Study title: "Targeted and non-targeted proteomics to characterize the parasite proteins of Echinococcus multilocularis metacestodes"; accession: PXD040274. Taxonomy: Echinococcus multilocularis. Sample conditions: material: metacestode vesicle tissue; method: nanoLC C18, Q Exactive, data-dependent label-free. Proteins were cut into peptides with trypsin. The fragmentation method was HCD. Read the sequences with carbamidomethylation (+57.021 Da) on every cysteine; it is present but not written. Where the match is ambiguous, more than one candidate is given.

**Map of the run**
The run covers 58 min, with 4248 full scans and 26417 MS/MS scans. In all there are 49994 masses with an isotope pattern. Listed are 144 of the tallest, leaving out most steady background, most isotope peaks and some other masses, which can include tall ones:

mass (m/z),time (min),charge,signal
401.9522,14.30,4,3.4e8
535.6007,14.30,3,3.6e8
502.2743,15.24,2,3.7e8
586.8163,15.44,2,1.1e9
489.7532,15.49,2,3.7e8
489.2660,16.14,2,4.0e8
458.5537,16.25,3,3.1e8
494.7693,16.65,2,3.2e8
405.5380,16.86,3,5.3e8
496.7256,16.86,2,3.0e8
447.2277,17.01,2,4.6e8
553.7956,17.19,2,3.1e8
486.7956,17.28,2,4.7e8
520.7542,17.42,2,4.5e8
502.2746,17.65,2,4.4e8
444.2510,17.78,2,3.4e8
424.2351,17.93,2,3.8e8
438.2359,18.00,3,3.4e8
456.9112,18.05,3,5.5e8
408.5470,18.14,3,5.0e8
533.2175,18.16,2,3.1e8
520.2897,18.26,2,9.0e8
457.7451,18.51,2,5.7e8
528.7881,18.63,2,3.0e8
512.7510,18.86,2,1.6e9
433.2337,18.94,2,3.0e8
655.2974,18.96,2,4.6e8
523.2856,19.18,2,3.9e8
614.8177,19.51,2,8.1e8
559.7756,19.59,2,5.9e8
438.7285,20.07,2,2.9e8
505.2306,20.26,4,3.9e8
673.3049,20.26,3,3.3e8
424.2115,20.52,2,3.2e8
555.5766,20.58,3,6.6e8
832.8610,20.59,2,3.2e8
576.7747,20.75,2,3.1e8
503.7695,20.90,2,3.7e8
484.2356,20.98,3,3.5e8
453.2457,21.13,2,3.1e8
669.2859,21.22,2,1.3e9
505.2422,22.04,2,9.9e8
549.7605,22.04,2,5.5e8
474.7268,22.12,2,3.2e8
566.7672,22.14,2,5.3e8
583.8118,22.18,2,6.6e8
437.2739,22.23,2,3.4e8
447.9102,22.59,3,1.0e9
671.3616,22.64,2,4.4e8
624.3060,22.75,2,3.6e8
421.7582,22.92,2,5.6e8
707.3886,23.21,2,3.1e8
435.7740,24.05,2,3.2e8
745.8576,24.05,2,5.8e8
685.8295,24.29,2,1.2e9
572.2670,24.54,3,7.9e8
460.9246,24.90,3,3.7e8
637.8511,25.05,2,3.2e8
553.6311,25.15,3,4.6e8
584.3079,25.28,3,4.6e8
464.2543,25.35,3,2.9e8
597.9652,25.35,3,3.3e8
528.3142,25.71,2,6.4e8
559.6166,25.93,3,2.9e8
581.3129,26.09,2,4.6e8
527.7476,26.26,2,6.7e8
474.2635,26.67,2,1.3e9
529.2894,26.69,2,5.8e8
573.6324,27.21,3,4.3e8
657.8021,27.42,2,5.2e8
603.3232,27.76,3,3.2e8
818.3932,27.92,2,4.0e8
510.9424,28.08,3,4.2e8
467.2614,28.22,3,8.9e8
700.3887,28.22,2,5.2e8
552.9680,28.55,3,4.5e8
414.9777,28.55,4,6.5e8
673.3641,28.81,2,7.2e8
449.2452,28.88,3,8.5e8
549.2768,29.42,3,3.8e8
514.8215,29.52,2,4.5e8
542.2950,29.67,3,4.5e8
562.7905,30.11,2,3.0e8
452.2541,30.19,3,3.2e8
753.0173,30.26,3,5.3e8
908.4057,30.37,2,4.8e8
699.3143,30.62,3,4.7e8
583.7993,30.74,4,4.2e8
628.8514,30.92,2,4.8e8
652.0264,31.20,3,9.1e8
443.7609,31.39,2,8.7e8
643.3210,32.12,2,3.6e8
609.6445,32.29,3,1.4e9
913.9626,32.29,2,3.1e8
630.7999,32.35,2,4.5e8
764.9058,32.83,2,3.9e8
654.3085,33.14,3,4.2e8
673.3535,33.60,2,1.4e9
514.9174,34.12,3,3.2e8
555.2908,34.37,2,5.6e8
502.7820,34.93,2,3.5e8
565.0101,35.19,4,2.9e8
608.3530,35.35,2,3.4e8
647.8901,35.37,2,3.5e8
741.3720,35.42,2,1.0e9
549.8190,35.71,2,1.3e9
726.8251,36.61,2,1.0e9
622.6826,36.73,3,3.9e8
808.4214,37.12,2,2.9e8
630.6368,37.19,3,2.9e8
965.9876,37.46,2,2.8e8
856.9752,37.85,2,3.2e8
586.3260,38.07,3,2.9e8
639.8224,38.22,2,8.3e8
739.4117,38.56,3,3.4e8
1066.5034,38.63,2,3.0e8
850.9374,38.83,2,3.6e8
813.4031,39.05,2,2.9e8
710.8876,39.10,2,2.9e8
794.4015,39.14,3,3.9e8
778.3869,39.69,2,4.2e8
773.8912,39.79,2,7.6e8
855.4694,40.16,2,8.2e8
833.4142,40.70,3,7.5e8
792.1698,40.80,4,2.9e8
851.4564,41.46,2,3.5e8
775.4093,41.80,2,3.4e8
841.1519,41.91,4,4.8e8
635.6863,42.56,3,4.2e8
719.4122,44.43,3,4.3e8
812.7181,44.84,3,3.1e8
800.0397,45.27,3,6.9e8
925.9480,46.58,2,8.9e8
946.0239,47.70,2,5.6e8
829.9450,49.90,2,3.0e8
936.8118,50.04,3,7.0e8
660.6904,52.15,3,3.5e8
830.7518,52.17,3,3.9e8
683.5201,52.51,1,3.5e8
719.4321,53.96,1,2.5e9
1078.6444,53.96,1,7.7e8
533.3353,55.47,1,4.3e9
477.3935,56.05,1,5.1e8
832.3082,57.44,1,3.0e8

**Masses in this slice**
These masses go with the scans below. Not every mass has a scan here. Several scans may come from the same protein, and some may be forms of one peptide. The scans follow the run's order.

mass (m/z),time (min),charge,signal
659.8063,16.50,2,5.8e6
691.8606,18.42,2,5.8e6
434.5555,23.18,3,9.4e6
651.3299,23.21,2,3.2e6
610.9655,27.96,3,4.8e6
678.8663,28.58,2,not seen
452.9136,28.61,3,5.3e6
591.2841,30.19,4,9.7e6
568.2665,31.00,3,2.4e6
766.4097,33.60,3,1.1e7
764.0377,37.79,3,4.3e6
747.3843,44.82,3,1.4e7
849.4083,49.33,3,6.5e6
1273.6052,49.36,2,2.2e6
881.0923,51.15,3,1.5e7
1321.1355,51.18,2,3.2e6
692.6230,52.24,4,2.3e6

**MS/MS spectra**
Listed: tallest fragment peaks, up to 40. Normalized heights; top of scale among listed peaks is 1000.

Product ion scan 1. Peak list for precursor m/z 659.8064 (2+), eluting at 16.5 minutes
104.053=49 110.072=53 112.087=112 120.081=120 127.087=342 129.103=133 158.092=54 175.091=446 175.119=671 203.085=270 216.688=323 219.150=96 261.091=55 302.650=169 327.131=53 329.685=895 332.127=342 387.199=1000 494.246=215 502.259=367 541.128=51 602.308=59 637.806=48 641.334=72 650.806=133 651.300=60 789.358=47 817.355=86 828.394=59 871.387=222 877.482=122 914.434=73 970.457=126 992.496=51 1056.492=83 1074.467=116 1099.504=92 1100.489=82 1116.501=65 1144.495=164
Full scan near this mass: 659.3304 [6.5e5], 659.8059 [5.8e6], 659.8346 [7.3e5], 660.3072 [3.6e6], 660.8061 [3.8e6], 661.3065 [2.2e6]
Interpretation: AMEVDDRPTER
Conf.: very high
From: 26s protease regulatory subunit 6a (EmuJ_001190500, A0A068XYP6)
Ions assigned:
104.053=49[immonium M] 110.072=53[n/a] 112.087=112[immonium R-NH3] 120.081=120[n/a] 127.087=342[n/a] 129.103=133[n/a] 158.092=54[y1-NH3] 175.091=446[a2] 175.119=671[y1] 203.085=270[b2] 216.688=323[n/a] 219.150=96[n/a] 261.091=55[internal ME] 302.650=169[n/a] 327.131=53[n/a] 329.685=895[y5++] 332.127=342[b3] 387.199=1000[y6++] 494.246=215[y8++] 502.259=367[y4] 541.128=51[n/a] 602.308=59[n/a] 637.806=48[n/a] 641.334=72[y5-NH3] 650.806=133[precursor-H2O++] 651.300=60[precursor-NH3++] 789.358=47[a7] 817.355=86[b7] 828.394=59[n/a] 871.387=222[y7-NH3] 877.482=122[n/a] 914.434=73[n/a] 970.457=126[y8-NH3] 992.496=51[n/a] 1056.492=83[n/a] 1074.467=116[n/a] 1099.504=92[y9-NH3] 1100.489=82[n/a] 1116.501=65[a10] 1144.495=164[b10]

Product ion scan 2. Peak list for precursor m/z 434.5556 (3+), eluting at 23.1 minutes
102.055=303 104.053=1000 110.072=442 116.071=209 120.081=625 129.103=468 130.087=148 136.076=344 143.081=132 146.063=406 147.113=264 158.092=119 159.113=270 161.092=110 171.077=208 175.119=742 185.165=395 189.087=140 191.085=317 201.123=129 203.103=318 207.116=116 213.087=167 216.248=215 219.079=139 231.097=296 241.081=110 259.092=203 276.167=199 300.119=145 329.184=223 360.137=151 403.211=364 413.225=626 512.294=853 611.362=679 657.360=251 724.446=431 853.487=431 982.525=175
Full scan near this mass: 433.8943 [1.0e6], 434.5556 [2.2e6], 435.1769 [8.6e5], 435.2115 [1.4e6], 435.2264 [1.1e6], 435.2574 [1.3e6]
Interpretation: MSTEELVVHTR
Conf.: very high
From: 26s protease regulatory subunit 6a (EmuJ_001190500, A0A068XYP6)
Ions assigned:
102.055=303[immonium E] 104.053=1000[immonium M] 110.072=442[immonium H] 116.071=209[n/a] 120.081=625[n/a] 129.103=468[n/a] 130.087=148[n/a] 136.076=344[n/a] 143.081=132[n/a] 146.063=406[n/a] 147.113=264[n/a] 158.092=119[y1-NH3] 159.113=270[n/a] 161.092=110[internal ST-CO] 171.077=208[internal ST-H2O] 175.119=742[y1] 185.165=395[n/a] 189.087=140[internal ST] 191.085=317[a2] 201.123=129[n/a] 203.103=318[internal TE-CO] 207.116=116[y3++] 213.087=167[internal TE-H2O] 216.248=215[n/a] 219.079=139[b2] 231.097=296[internal TE] 241.081=110[internal EE-H2O] 259.092=203[internal EE] 276.167=199[y2] 300.119=145[n/a] 329.184=223[n/a] 360.137=151[internal TEE] 403.211=364[n/a] 413.225=626[y3] 512.294=853[y4] 611.362=679[y5] 657.360=251[n/a] 724.446=431[y6] 853.487=431[y7] 982.525=175[y8]

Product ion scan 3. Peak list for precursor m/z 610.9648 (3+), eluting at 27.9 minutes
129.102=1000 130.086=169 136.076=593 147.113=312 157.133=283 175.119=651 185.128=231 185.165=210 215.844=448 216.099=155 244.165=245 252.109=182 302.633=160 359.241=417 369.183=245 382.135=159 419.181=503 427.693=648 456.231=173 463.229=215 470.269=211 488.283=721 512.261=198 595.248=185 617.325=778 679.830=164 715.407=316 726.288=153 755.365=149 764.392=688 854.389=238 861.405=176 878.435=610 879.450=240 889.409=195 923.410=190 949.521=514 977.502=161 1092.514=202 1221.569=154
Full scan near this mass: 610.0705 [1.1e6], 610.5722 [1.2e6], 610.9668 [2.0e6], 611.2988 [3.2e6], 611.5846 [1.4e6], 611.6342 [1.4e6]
Interpretation: KMNVHEDVNFEELAR
Conf.: very high
From: 26s protease regulatory subunit 6a (EmuJ_001190500, A0A068XYP6)
Ions assigned:
129.102=1000[n/a] 130.086=169[n/a] 136.076=593[n/a] 147.113=312[n/a] 157.133=283[internal LA-CO] 175.119=651[y1] 185.128=231[internal LA] 185.165=210[n/a] 215.844=448[n/a] 216.099=155[n/a] 244.165=245[n/a] 252.109=182[n/a] 302.633=160[n/a] 359.241=417[y3] 369.183=245[n/a] 382.135=159[internal HED] 419.181=503[b7-NH3++] 427.693=648[b7++] 456.231=173[b4-NH3] 463.229=215[n/a] 470.269=211[y4-H2O] 488.283=721[y4] 512.261=198[n/a] 595.248=185[n/a] 617.325=778[y5] 679.830=164[y11++] 715.407=316[n/a] 726.288=153[n/a] 755.365=149[n/a] 764.392=688[y6] 854.389=238[b7] 861.405=176[y7-NH3] 878.435=610[y7] 879.450=240[n/a] 889.409=195[n/a] 923.410=190[n/a] 949.521=514[n/a] 977.502=161[y8] 1092.514=202[n/a] 1221.569=154[y10]

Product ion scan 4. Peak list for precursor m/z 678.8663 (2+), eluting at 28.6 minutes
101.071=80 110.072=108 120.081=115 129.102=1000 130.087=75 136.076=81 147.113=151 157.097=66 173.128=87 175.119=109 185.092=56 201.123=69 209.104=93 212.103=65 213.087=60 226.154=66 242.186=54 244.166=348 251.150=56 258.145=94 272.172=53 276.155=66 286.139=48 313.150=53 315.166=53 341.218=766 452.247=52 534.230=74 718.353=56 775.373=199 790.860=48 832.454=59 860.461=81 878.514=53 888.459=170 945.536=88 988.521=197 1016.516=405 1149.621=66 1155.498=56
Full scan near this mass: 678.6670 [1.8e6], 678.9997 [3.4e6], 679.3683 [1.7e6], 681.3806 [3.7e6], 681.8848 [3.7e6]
Interpretation: DRFDAIGIQPPK
Conf.: very high
From: 26s protease regulatory subunit 6a (EmuJ_001190500, A0A068XYP6)
Ions assigned:
101.071=80[immonium Q] 110.072=108[n/a] 120.081=115[immonium F] 129.102=1000[y1-H2O] 130.087=75[y1-NH3] 136.076=81[n/a] 147.113=151[y1] 157.097=66[n/a] 173.128=87[n/a] 175.119=109[n/a] 185.092=56[n/a] 201.123=69[n/a] 209.104=93[n/a] 212.103=65[n/a] 213.087=60[n/a] 226.154=66[y2-H2O] 242.186=54[n/a] 244.166=348[y2] 251.150=56[n/a] 258.145=94[n/a] 272.172=53[n/a] 276.155=66[n/a] 286.139=48[n/a] 313.150=53[n/a] 315.166=53[n/a] 341.218=766[y3] 452.247=52[y4-NH3] 534.230=74[b4] 718.353=56[b6] 775.373=199[b7] 790.860=48[n/a] 832.454=59[n/a] 860.461=81[a8] 878.514=53[n/a] 888.459=170[b8] 945.536=88[n/a] 988.521=197[a9] 1016.516=405[b9] 1149.621=66[n/a] 1155.498=56[n/a]

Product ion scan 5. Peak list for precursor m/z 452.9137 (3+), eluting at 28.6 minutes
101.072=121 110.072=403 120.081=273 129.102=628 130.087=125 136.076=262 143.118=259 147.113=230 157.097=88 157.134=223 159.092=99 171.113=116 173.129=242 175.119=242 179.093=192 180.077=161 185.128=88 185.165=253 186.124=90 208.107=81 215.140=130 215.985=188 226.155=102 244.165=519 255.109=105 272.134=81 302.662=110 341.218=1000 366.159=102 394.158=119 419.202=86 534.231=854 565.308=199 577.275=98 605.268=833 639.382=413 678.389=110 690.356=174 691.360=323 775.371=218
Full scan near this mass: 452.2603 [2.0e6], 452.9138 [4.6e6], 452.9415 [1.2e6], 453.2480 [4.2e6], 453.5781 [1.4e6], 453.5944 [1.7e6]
Same neutral mass as scan 4, in a different charge state and at about the same time. The peaks in common include that scan's b4, b7, y1, y2 and y3.
Interpretation: DRFDAIGIQPPK
Conf.: very high
From: 26s protease regulatory subunit 6a (EmuJ_001190500, A0A068XYP6)
Ions assigned:
101.072=121[immonium Q] 110.072=403[n/a] 120.081=273[immonium F] 129.102=628[y1-H2O] 130.087=125[y1-NH3] 136.076=262[n/a] 143.118=259[n/a] 147.113=230[y1] 157.097=88[n/a] 157.134=223[internal AI-CO] 159.092=99[n/a] 171.113=116[y3++] 173.129=242[n/a] 175.119=242[n/a] 179.093=192[n/a] 180.077=161[n/a] 185.128=88[internal AI] 185.165=253[n/a] 186.124=90[n/a] 208.107=81[n/a] 215.140=130[n/a] 215.985=188[n/a] 226.155=102[y2-H2O] 244.165=519[y2] 255.109=105[b2-NH3] 272.134=81[b2] 302.662=110[n/a] 341.218=1000[y3] 366.159=102[n/a] 394.158=119[n/a] 419.202=86[b3] 534.231=854[b4] 565.308=199[n/a] 577.275=98[a5] 605.268=833[b5] 639.382=413[y6] 678.389=110[n/a] 690.356=174[n/a] 691.360=323[n/a] 775.371=218[b7]

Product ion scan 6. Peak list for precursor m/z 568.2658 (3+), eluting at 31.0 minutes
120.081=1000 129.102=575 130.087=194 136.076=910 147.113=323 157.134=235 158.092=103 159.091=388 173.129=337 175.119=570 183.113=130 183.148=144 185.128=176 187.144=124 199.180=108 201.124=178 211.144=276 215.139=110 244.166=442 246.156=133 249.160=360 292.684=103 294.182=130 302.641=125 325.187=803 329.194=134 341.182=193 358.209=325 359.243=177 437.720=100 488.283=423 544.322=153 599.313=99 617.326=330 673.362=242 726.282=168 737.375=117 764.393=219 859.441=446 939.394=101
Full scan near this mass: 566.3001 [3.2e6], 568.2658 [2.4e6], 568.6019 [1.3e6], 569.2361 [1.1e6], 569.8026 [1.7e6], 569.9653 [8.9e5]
Against scan 3, this peptide measures about 128.10 Da lighter. Recurring here: scan 3's y1, y3, y4, y5 and y6. Shifted by that mass: scan 3's b7 to 726.282 (b6 here).
Interpretation: MNVHEDVNFEELAR
Conf.: very high
From: 26s protease regulatory subunit 6a (EmuJ_001190500, A0A068XYP6)
Ions assigned:
120.081=1000[immonium F] 129.102=575[n/a] 130.087=194[n/a] 136.076=910[n/a] 147.113=323[n/a] 157.134=235[n/a] 158.092=103[y1-NH3] 159.091=388[n/a] 173.129=337[n/a] 175.119=570[y1] 183.113=130[n/a] 183.148=144[n/a] 185.128=176[n/a] 187.144=124[n/a] 199.180=108[n/a] 201.124=178[n/a] 211.144=276[n/a] 215.139=110[n/a] 244.166=442[n/a] 246.156=133[y2] 249.160=360[n/a] 292.684=103[n/a] 294.182=130[n/a] 302.641=125[n/a] 325.187=803[n/a] 329.194=134[n/a] 341.182=193[n/a] 358.209=325[n/a] 359.243=177[y3] 437.720=100[n/a] 488.283=423[y4] 544.322=153[n/a] 599.313=99[y5-H2O] 617.326=330[y5] 673.362=242[n/a] 726.282=168[b6] 737.375=117[n/a] 764.393=219[y6] 859.441=446[n/a] 939.394=101[b8]

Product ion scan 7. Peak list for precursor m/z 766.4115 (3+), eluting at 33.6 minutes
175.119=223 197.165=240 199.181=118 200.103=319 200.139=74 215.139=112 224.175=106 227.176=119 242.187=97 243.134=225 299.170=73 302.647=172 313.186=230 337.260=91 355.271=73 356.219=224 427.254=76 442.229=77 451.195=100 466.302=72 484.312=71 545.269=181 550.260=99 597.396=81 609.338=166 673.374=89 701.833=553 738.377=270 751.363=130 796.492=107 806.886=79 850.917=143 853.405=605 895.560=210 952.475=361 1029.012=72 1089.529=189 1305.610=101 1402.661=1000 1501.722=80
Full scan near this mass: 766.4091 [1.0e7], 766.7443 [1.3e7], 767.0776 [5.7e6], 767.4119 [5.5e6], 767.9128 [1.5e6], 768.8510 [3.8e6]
Interpretation: ELANLLTPVEKSDVQRNSQR
Conf.: very low
Other contenders: LGEINENLDDASLLAEIRRR - very low
More than one peptide fits the precursor and some of the fragments.
From: [histone H3]-lysine(4) N-trimethyltransferase (EmuJ_000105000, A0A087VYJ2), if the peptide is right
Ions assigned under the best match:
175.119=223[y1] 197.165=240[n/a] 199.181=118[n/a] 200.103=319[n/a] 200.139=74[n/a] 215.139=112[a2] 224.175=106[n/a] 227.176=119[n/a] 242.187=97[n/a] 243.134=225[b2] 299.170=73[n/a] 302.647=172[n/a] 313.186=230[n/a] 337.260=91[n/a] 355.271=73[n/a] 356.219=224[n/a] 427.254=76[n/a] 442.229=77[n/a] 451.195=100[n/a] 466.302=72[n/a] 484.312=71[n/a] 545.269=181[y9++] 550.260=99[n/a] 597.396=81[n/a] 609.338=166[n/a] 673.374=89[n/a] 701.833=553[n/a] 738.377=270[n/a] 751.363=130[n/a] 796.492=107[n/a] 806.886=79[n/a] 850.917=143[n/a] 853.405=605[n/a] 895.560=210[n/a] 952.475=361[n/a] 1029.012=72[n/a] 1089.529=189[y9] 1305.610=101[n/a] 1402.661=1000[n/a] 1501.722=80[n/a]

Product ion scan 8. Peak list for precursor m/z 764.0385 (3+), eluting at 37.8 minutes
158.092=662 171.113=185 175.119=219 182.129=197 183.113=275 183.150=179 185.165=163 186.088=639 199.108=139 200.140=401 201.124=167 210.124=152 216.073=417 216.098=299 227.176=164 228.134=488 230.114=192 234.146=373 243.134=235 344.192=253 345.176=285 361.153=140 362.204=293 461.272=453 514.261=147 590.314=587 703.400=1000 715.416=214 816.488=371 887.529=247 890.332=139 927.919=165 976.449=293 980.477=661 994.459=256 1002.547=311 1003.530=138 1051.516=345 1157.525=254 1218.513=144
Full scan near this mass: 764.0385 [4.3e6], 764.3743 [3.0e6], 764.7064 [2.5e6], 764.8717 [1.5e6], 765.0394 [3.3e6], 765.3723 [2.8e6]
Interpretation: NATQVVHEDYMDAILEVQSK
Conf.: very high
From: 26s protease regulatory subunit 6a (EmuJ_001190500, A0A068XYP6)
Ions assigned:
158.092=662[a2] 171.113=185[n/a] 175.119=219[n/a] 182.129=197[n/a] 183.113=275[n/a] 183.150=179[n/a] 185.165=163[n/a] 186.088=639[b2] 199.108=139[n/a] 200.140=401[internal QV-CO] 201.124=167[n/a] 210.124=152[n/a] 216.073=417[n/a] 216.098=299[internal QS] 227.176=164[internal IL] 228.134=488[internal QV] 230.114=192[internal TQ] 234.146=373[y2] 243.134=235[internal LE] 344.192=253[y3-H2O] 345.176=285[y3-NH3] 361.153=140[n/a] 362.204=293[y3] 461.272=453[y4] 514.261=147[b5] 590.314=587[y5] 703.400=1000[y6] 715.416=214[n/a] 816.488=371[y7] 887.529=247[y8] 890.332=139[n/a] 927.919=165[n/a] 976.449=293[b9-H2O] 980.477=661[n/a] 994.459=256[b9] 1002.547=311[y9] 1003.530=138[n/a] 1051.516=345[n/a] 1157.525=254[b10] 1218.513=144[n/a]

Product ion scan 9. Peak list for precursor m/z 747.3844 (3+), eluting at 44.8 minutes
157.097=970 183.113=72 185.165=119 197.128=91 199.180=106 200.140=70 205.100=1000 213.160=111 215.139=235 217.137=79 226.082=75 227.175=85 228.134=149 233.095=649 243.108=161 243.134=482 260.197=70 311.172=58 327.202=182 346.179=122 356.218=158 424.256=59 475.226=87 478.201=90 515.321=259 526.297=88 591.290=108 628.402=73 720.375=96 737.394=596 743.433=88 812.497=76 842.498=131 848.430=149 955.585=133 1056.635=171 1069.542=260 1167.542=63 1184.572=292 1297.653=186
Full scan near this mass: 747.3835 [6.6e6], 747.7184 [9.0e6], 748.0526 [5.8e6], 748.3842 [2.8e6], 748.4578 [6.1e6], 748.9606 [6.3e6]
Interpretation: TMLELLNQLDGFQPNHEIK
Conf.: very high
From: 26s protease regulatory subunit 6a (EmuJ_001190500, A0A068XYP6)
Ions assigned:
157.097=970[n/a] 183.113=72[n/a] 185.165=119[n/a] 197.128=91[n/a] 199.180=106[internal LL-CO] 200.140=70[internal LN-CO] 205.100=1000[a2] 213.160=111[n/a] 215.139=235[internal LE-CO] 217.137=79[n/a] 226.082=75[n/a] 227.175=85[internal LL] 228.134=149[internal LN] 233.095=649[b2] 243.108=161[internal NQ] 243.134=482[internal LE] 260.197=70[y2] 311.172=58[n/a] 327.202=182[n/a] 346.179=122[b3] 356.218=158[internal LEL] 424.256=59[n/a] 475.226=87[b4] 478.201=90[internal PNHE] 515.321=259[n/a] 526.297=88[y4] 591.290=108[internal PNHEI] 628.402=73[n/a] 720.375=96[n/a] 737.394=596[y6] 743.433=88[n/a] 812.497=76[n/a] 842.498=131[n/a] 848.430=149[y7-NH3] 955.585=133[n/a] 1056.635=171[n/a] 1069.542=260[y9] 1167.542=63[y10-NH3] 1184.572=292[y10] 1297.653=186[y11]

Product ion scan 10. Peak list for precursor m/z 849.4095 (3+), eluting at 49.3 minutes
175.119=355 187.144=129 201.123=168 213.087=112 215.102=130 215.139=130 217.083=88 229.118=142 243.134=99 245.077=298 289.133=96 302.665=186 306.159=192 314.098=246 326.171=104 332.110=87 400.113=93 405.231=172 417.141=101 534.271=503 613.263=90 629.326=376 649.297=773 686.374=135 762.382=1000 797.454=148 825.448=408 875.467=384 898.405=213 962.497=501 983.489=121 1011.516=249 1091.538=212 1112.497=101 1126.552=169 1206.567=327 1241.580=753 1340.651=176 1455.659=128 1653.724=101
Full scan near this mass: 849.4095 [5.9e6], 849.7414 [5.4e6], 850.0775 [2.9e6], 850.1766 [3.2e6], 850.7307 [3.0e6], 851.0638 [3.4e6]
Interpretation: [Acetyl]-TSIERPVWDDVDESLIDEVMR
Conf.: very high
From: 26s protease regulatory subunit 6a (EmuJ_001190500, A0A068XYP6)
Ions assigned:
175.119=355[y1] 187.144=129[n/a] 201.123=168[internal SI] 213.087=112[b2-H2O] 215.102=130[internal DV] 215.139=130[internal IE-CO] 217.083=88[internal ES] 229.118=142[internal ID] 243.134=99[internal IE] 245.077=298[internal DE] 289.133=96[y2-NH3] 302.665=186[n/a] 306.159=192[y2] 314.098=246[internal DES-H2O] 326.171=104[b3-H2O] 332.110=87[internal DES] 400.113=93[n/a] 405.231=172[y3] 417.141=101[internal WDD] 534.271=503[y4] 613.263=90[internal PVWDD] 629.326=376[b5] 649.297=773[y5] 686.374=135[n/a] 762.382=1000[y6] 797.454=148[a7] 825.448=408[b7] 875.467=384[y7] 898.405=213[n/a] 962.497=501[y8] 983.489=121[n/a] 1011.516=249[n/a] 1091.538=212[y9] 1112.497=101[n/a] 1126.552=169[b9] 1206.567=327[y10] 1241.580=753[b10] 1340.651=176[b11] 1455.659=128[n/a] 1653.724=101[n/a]

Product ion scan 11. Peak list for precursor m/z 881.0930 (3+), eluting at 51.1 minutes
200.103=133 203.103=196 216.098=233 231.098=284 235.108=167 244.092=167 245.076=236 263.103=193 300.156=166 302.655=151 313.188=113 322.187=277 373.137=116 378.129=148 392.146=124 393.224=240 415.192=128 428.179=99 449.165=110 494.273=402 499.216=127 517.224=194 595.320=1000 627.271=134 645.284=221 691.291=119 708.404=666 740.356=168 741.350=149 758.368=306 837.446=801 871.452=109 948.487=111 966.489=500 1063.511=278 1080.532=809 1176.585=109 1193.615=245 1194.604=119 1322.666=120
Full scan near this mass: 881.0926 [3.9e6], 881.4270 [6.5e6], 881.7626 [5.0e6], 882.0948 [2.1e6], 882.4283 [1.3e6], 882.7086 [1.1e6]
Interpretation: TESQAQILADFDELNEEITTAFR
Conf.: very high
From: H(+)-transporting two-sector ATPase (EmuJ_000183100, A0A087W0E8)
Ions assigned:
200.103=133[internal QA] 203.103=196[a2] 216.098=233[internal SQ] 231.098=284[b2] 235.108=167[internal DF-CO] 244.092=167[internal NE] 245.076=236[internal DE] 263.103=193[internal DF] 300.156=166[internal LAD] 302.655=151[n/a] 313.188=113[internal AQI] 322.187=277[y2] 373.137=116[internal NEE] 378.129=148[internal DFD] 392.146=124[internal FDE] 393.224=240[y3] 415.192=128[internal SQAQ] 428.179=99[b4-H2O] 449.165=110[internal ADFD] 494.273=402[y4] 499.216=127[b5-H2O] 517.224=194[b5] 595.320=1000[y5] 627.271=134[b6-H2O] 645.284=221[b6] 691.291=119[n/a] 708.404=666[y6] 740.356=168[b7-H2O] 741.350=149[n/a] 758.368=306[b7] 837.446=801[y7] 871.452=109[b8] 948.487=111[y8-H2O] 966.489=500[y8] 1063.511=278[y9-NH3] 1080.532=809[y9] 1176.585=109[y10-NH3] 1193.615=245[y10] 1194.604=119[n/a] 1322.666=120[y11]

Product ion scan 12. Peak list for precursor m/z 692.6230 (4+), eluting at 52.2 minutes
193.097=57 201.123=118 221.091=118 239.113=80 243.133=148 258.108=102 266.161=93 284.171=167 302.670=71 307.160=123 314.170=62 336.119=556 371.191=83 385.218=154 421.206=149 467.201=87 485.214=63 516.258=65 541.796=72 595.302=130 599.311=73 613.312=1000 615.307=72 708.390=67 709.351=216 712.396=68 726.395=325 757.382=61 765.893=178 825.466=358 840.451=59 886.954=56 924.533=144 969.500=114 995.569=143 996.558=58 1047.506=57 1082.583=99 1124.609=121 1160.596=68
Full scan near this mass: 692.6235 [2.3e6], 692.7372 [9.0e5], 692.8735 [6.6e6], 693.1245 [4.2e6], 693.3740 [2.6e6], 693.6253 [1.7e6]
Interpretation: YGDIGGLDKQIQELIEAVVLPMTHK
Conf.: very high
From: 26s protease regulatory subunit 6a (EmuJ_001190500, A0A068XYP6)
Ions assigned:
193.097=57[a2] 201.123=118[n/a] 221.091=118[b2] 239.113=80[internal TH] 243.133=148[internal EL] 258.108=102[internal QE] 266.161=93[y2-H2O] 284.171=167[y2] 302.670=71[n/a] 307.160=123[y5++] 314.170=62[internal IEA] 336.119=556[b3] 371.191=83[internal IQE] 385.218=154[y3] 421.206=149[n/a] 467.201=87[n/a] 485.214=63[n/a] 516.258=65[y4] 541.796=72[n/a] 595.302=130[y5-H2O] 599.311=73[n/a] 613.312=1000[y5] 615.307=72[n/a] 708.390=67[y6-H2O] 709.351=216[b13++] 712.396=68[n/a] 726.395=325[y6] 757.382=61[b14-NH3++] 765.893=178[b14++] 825.466=358[y7] 840.451=59[n/a] 886.954=56[b16++] 924.533=144[y8] 969.500=114[n/a] 995.569=143[y9] 996.558=58[n/a] 1047.506=57[b10] 1082.583=99[n/a] 1124.609=121[y10] 1160.596=68[b11]

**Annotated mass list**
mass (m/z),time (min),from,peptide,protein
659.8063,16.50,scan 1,AMEVDDRPTER,26s protease regulatory subunit 6a (A0A068XYP6)
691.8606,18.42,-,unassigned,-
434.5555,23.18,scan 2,MSTEELVVHTR,26s protease regulatory subunit 6a (A0A068XYP6)
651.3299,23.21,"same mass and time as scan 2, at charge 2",MSTEELVVHTR,26s protease regulatory subunit 6a (A0A068XYP6)
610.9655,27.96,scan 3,KMNVHEDVNFEELAR,26s protease regulatory subunit 6a (A0A068XYP6)
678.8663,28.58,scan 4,DRFDAIGIQPPK,26s protease regulatory subunit 6a (A0A068XYP6)
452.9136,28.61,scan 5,DRFDAIGIQPPK,26s protease regulatory subunit 6a (A0A068XYP6)
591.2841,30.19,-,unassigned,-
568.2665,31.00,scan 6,MNVHEDVNFEELAR,26s protease regulatory subunit 6a (A0A068XYP6)
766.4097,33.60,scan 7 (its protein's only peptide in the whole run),ELANLLTPVEKSDVQRNSQR (only a guess),"[histone H3]-lysine(4) N-trimethyltransferase (A0A087VYJ2), if the peptide is right (rests on one peptide)"
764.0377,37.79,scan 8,NATQVVHEDYMDAILEVQSK,26s protease regulatory subunit 6a (A0A068XYP6)
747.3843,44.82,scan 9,TMLELLNQLDGFQPNHEIK,26s protease regulatory subunit 6a (A0A068XYP6)
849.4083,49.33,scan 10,[Acetyl]-TSIERPVWDDVDESLIDEVMR,26s protease regulatory subunit 6a (A0A068XYP6)
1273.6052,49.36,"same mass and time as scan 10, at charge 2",[Acetyl]-TSIERPVWDDVDESLIDEVMR,26s protease regulatory subunit 6a (A0A068XYP6)
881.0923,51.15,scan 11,TESQAQILADFDELNEEITTAFR,H(+)-transporting two-sector ATPase (A0A087W0E8)
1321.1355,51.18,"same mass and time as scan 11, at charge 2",TESQAQILADFDELNEEITTAFR,H(+)-transporting two-sector ATPase (A0A087W0E8)
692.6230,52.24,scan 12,YGDIGGLDKQIQELIEAVVLPMTHK,26s protease regulatory subunit 6a (A0A068XYP6)

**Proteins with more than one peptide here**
- Scans 1, 2, 3, 4, 5, 6, 8, 9, 10 and 12: 9 peptides of 26s protease regulatory subunit 6a (EmuJ_001190500, A0A068XYP6). These scans cover residues 2-33, 161-208, 296-314, 359-373 and 398-417 of its 426 residues.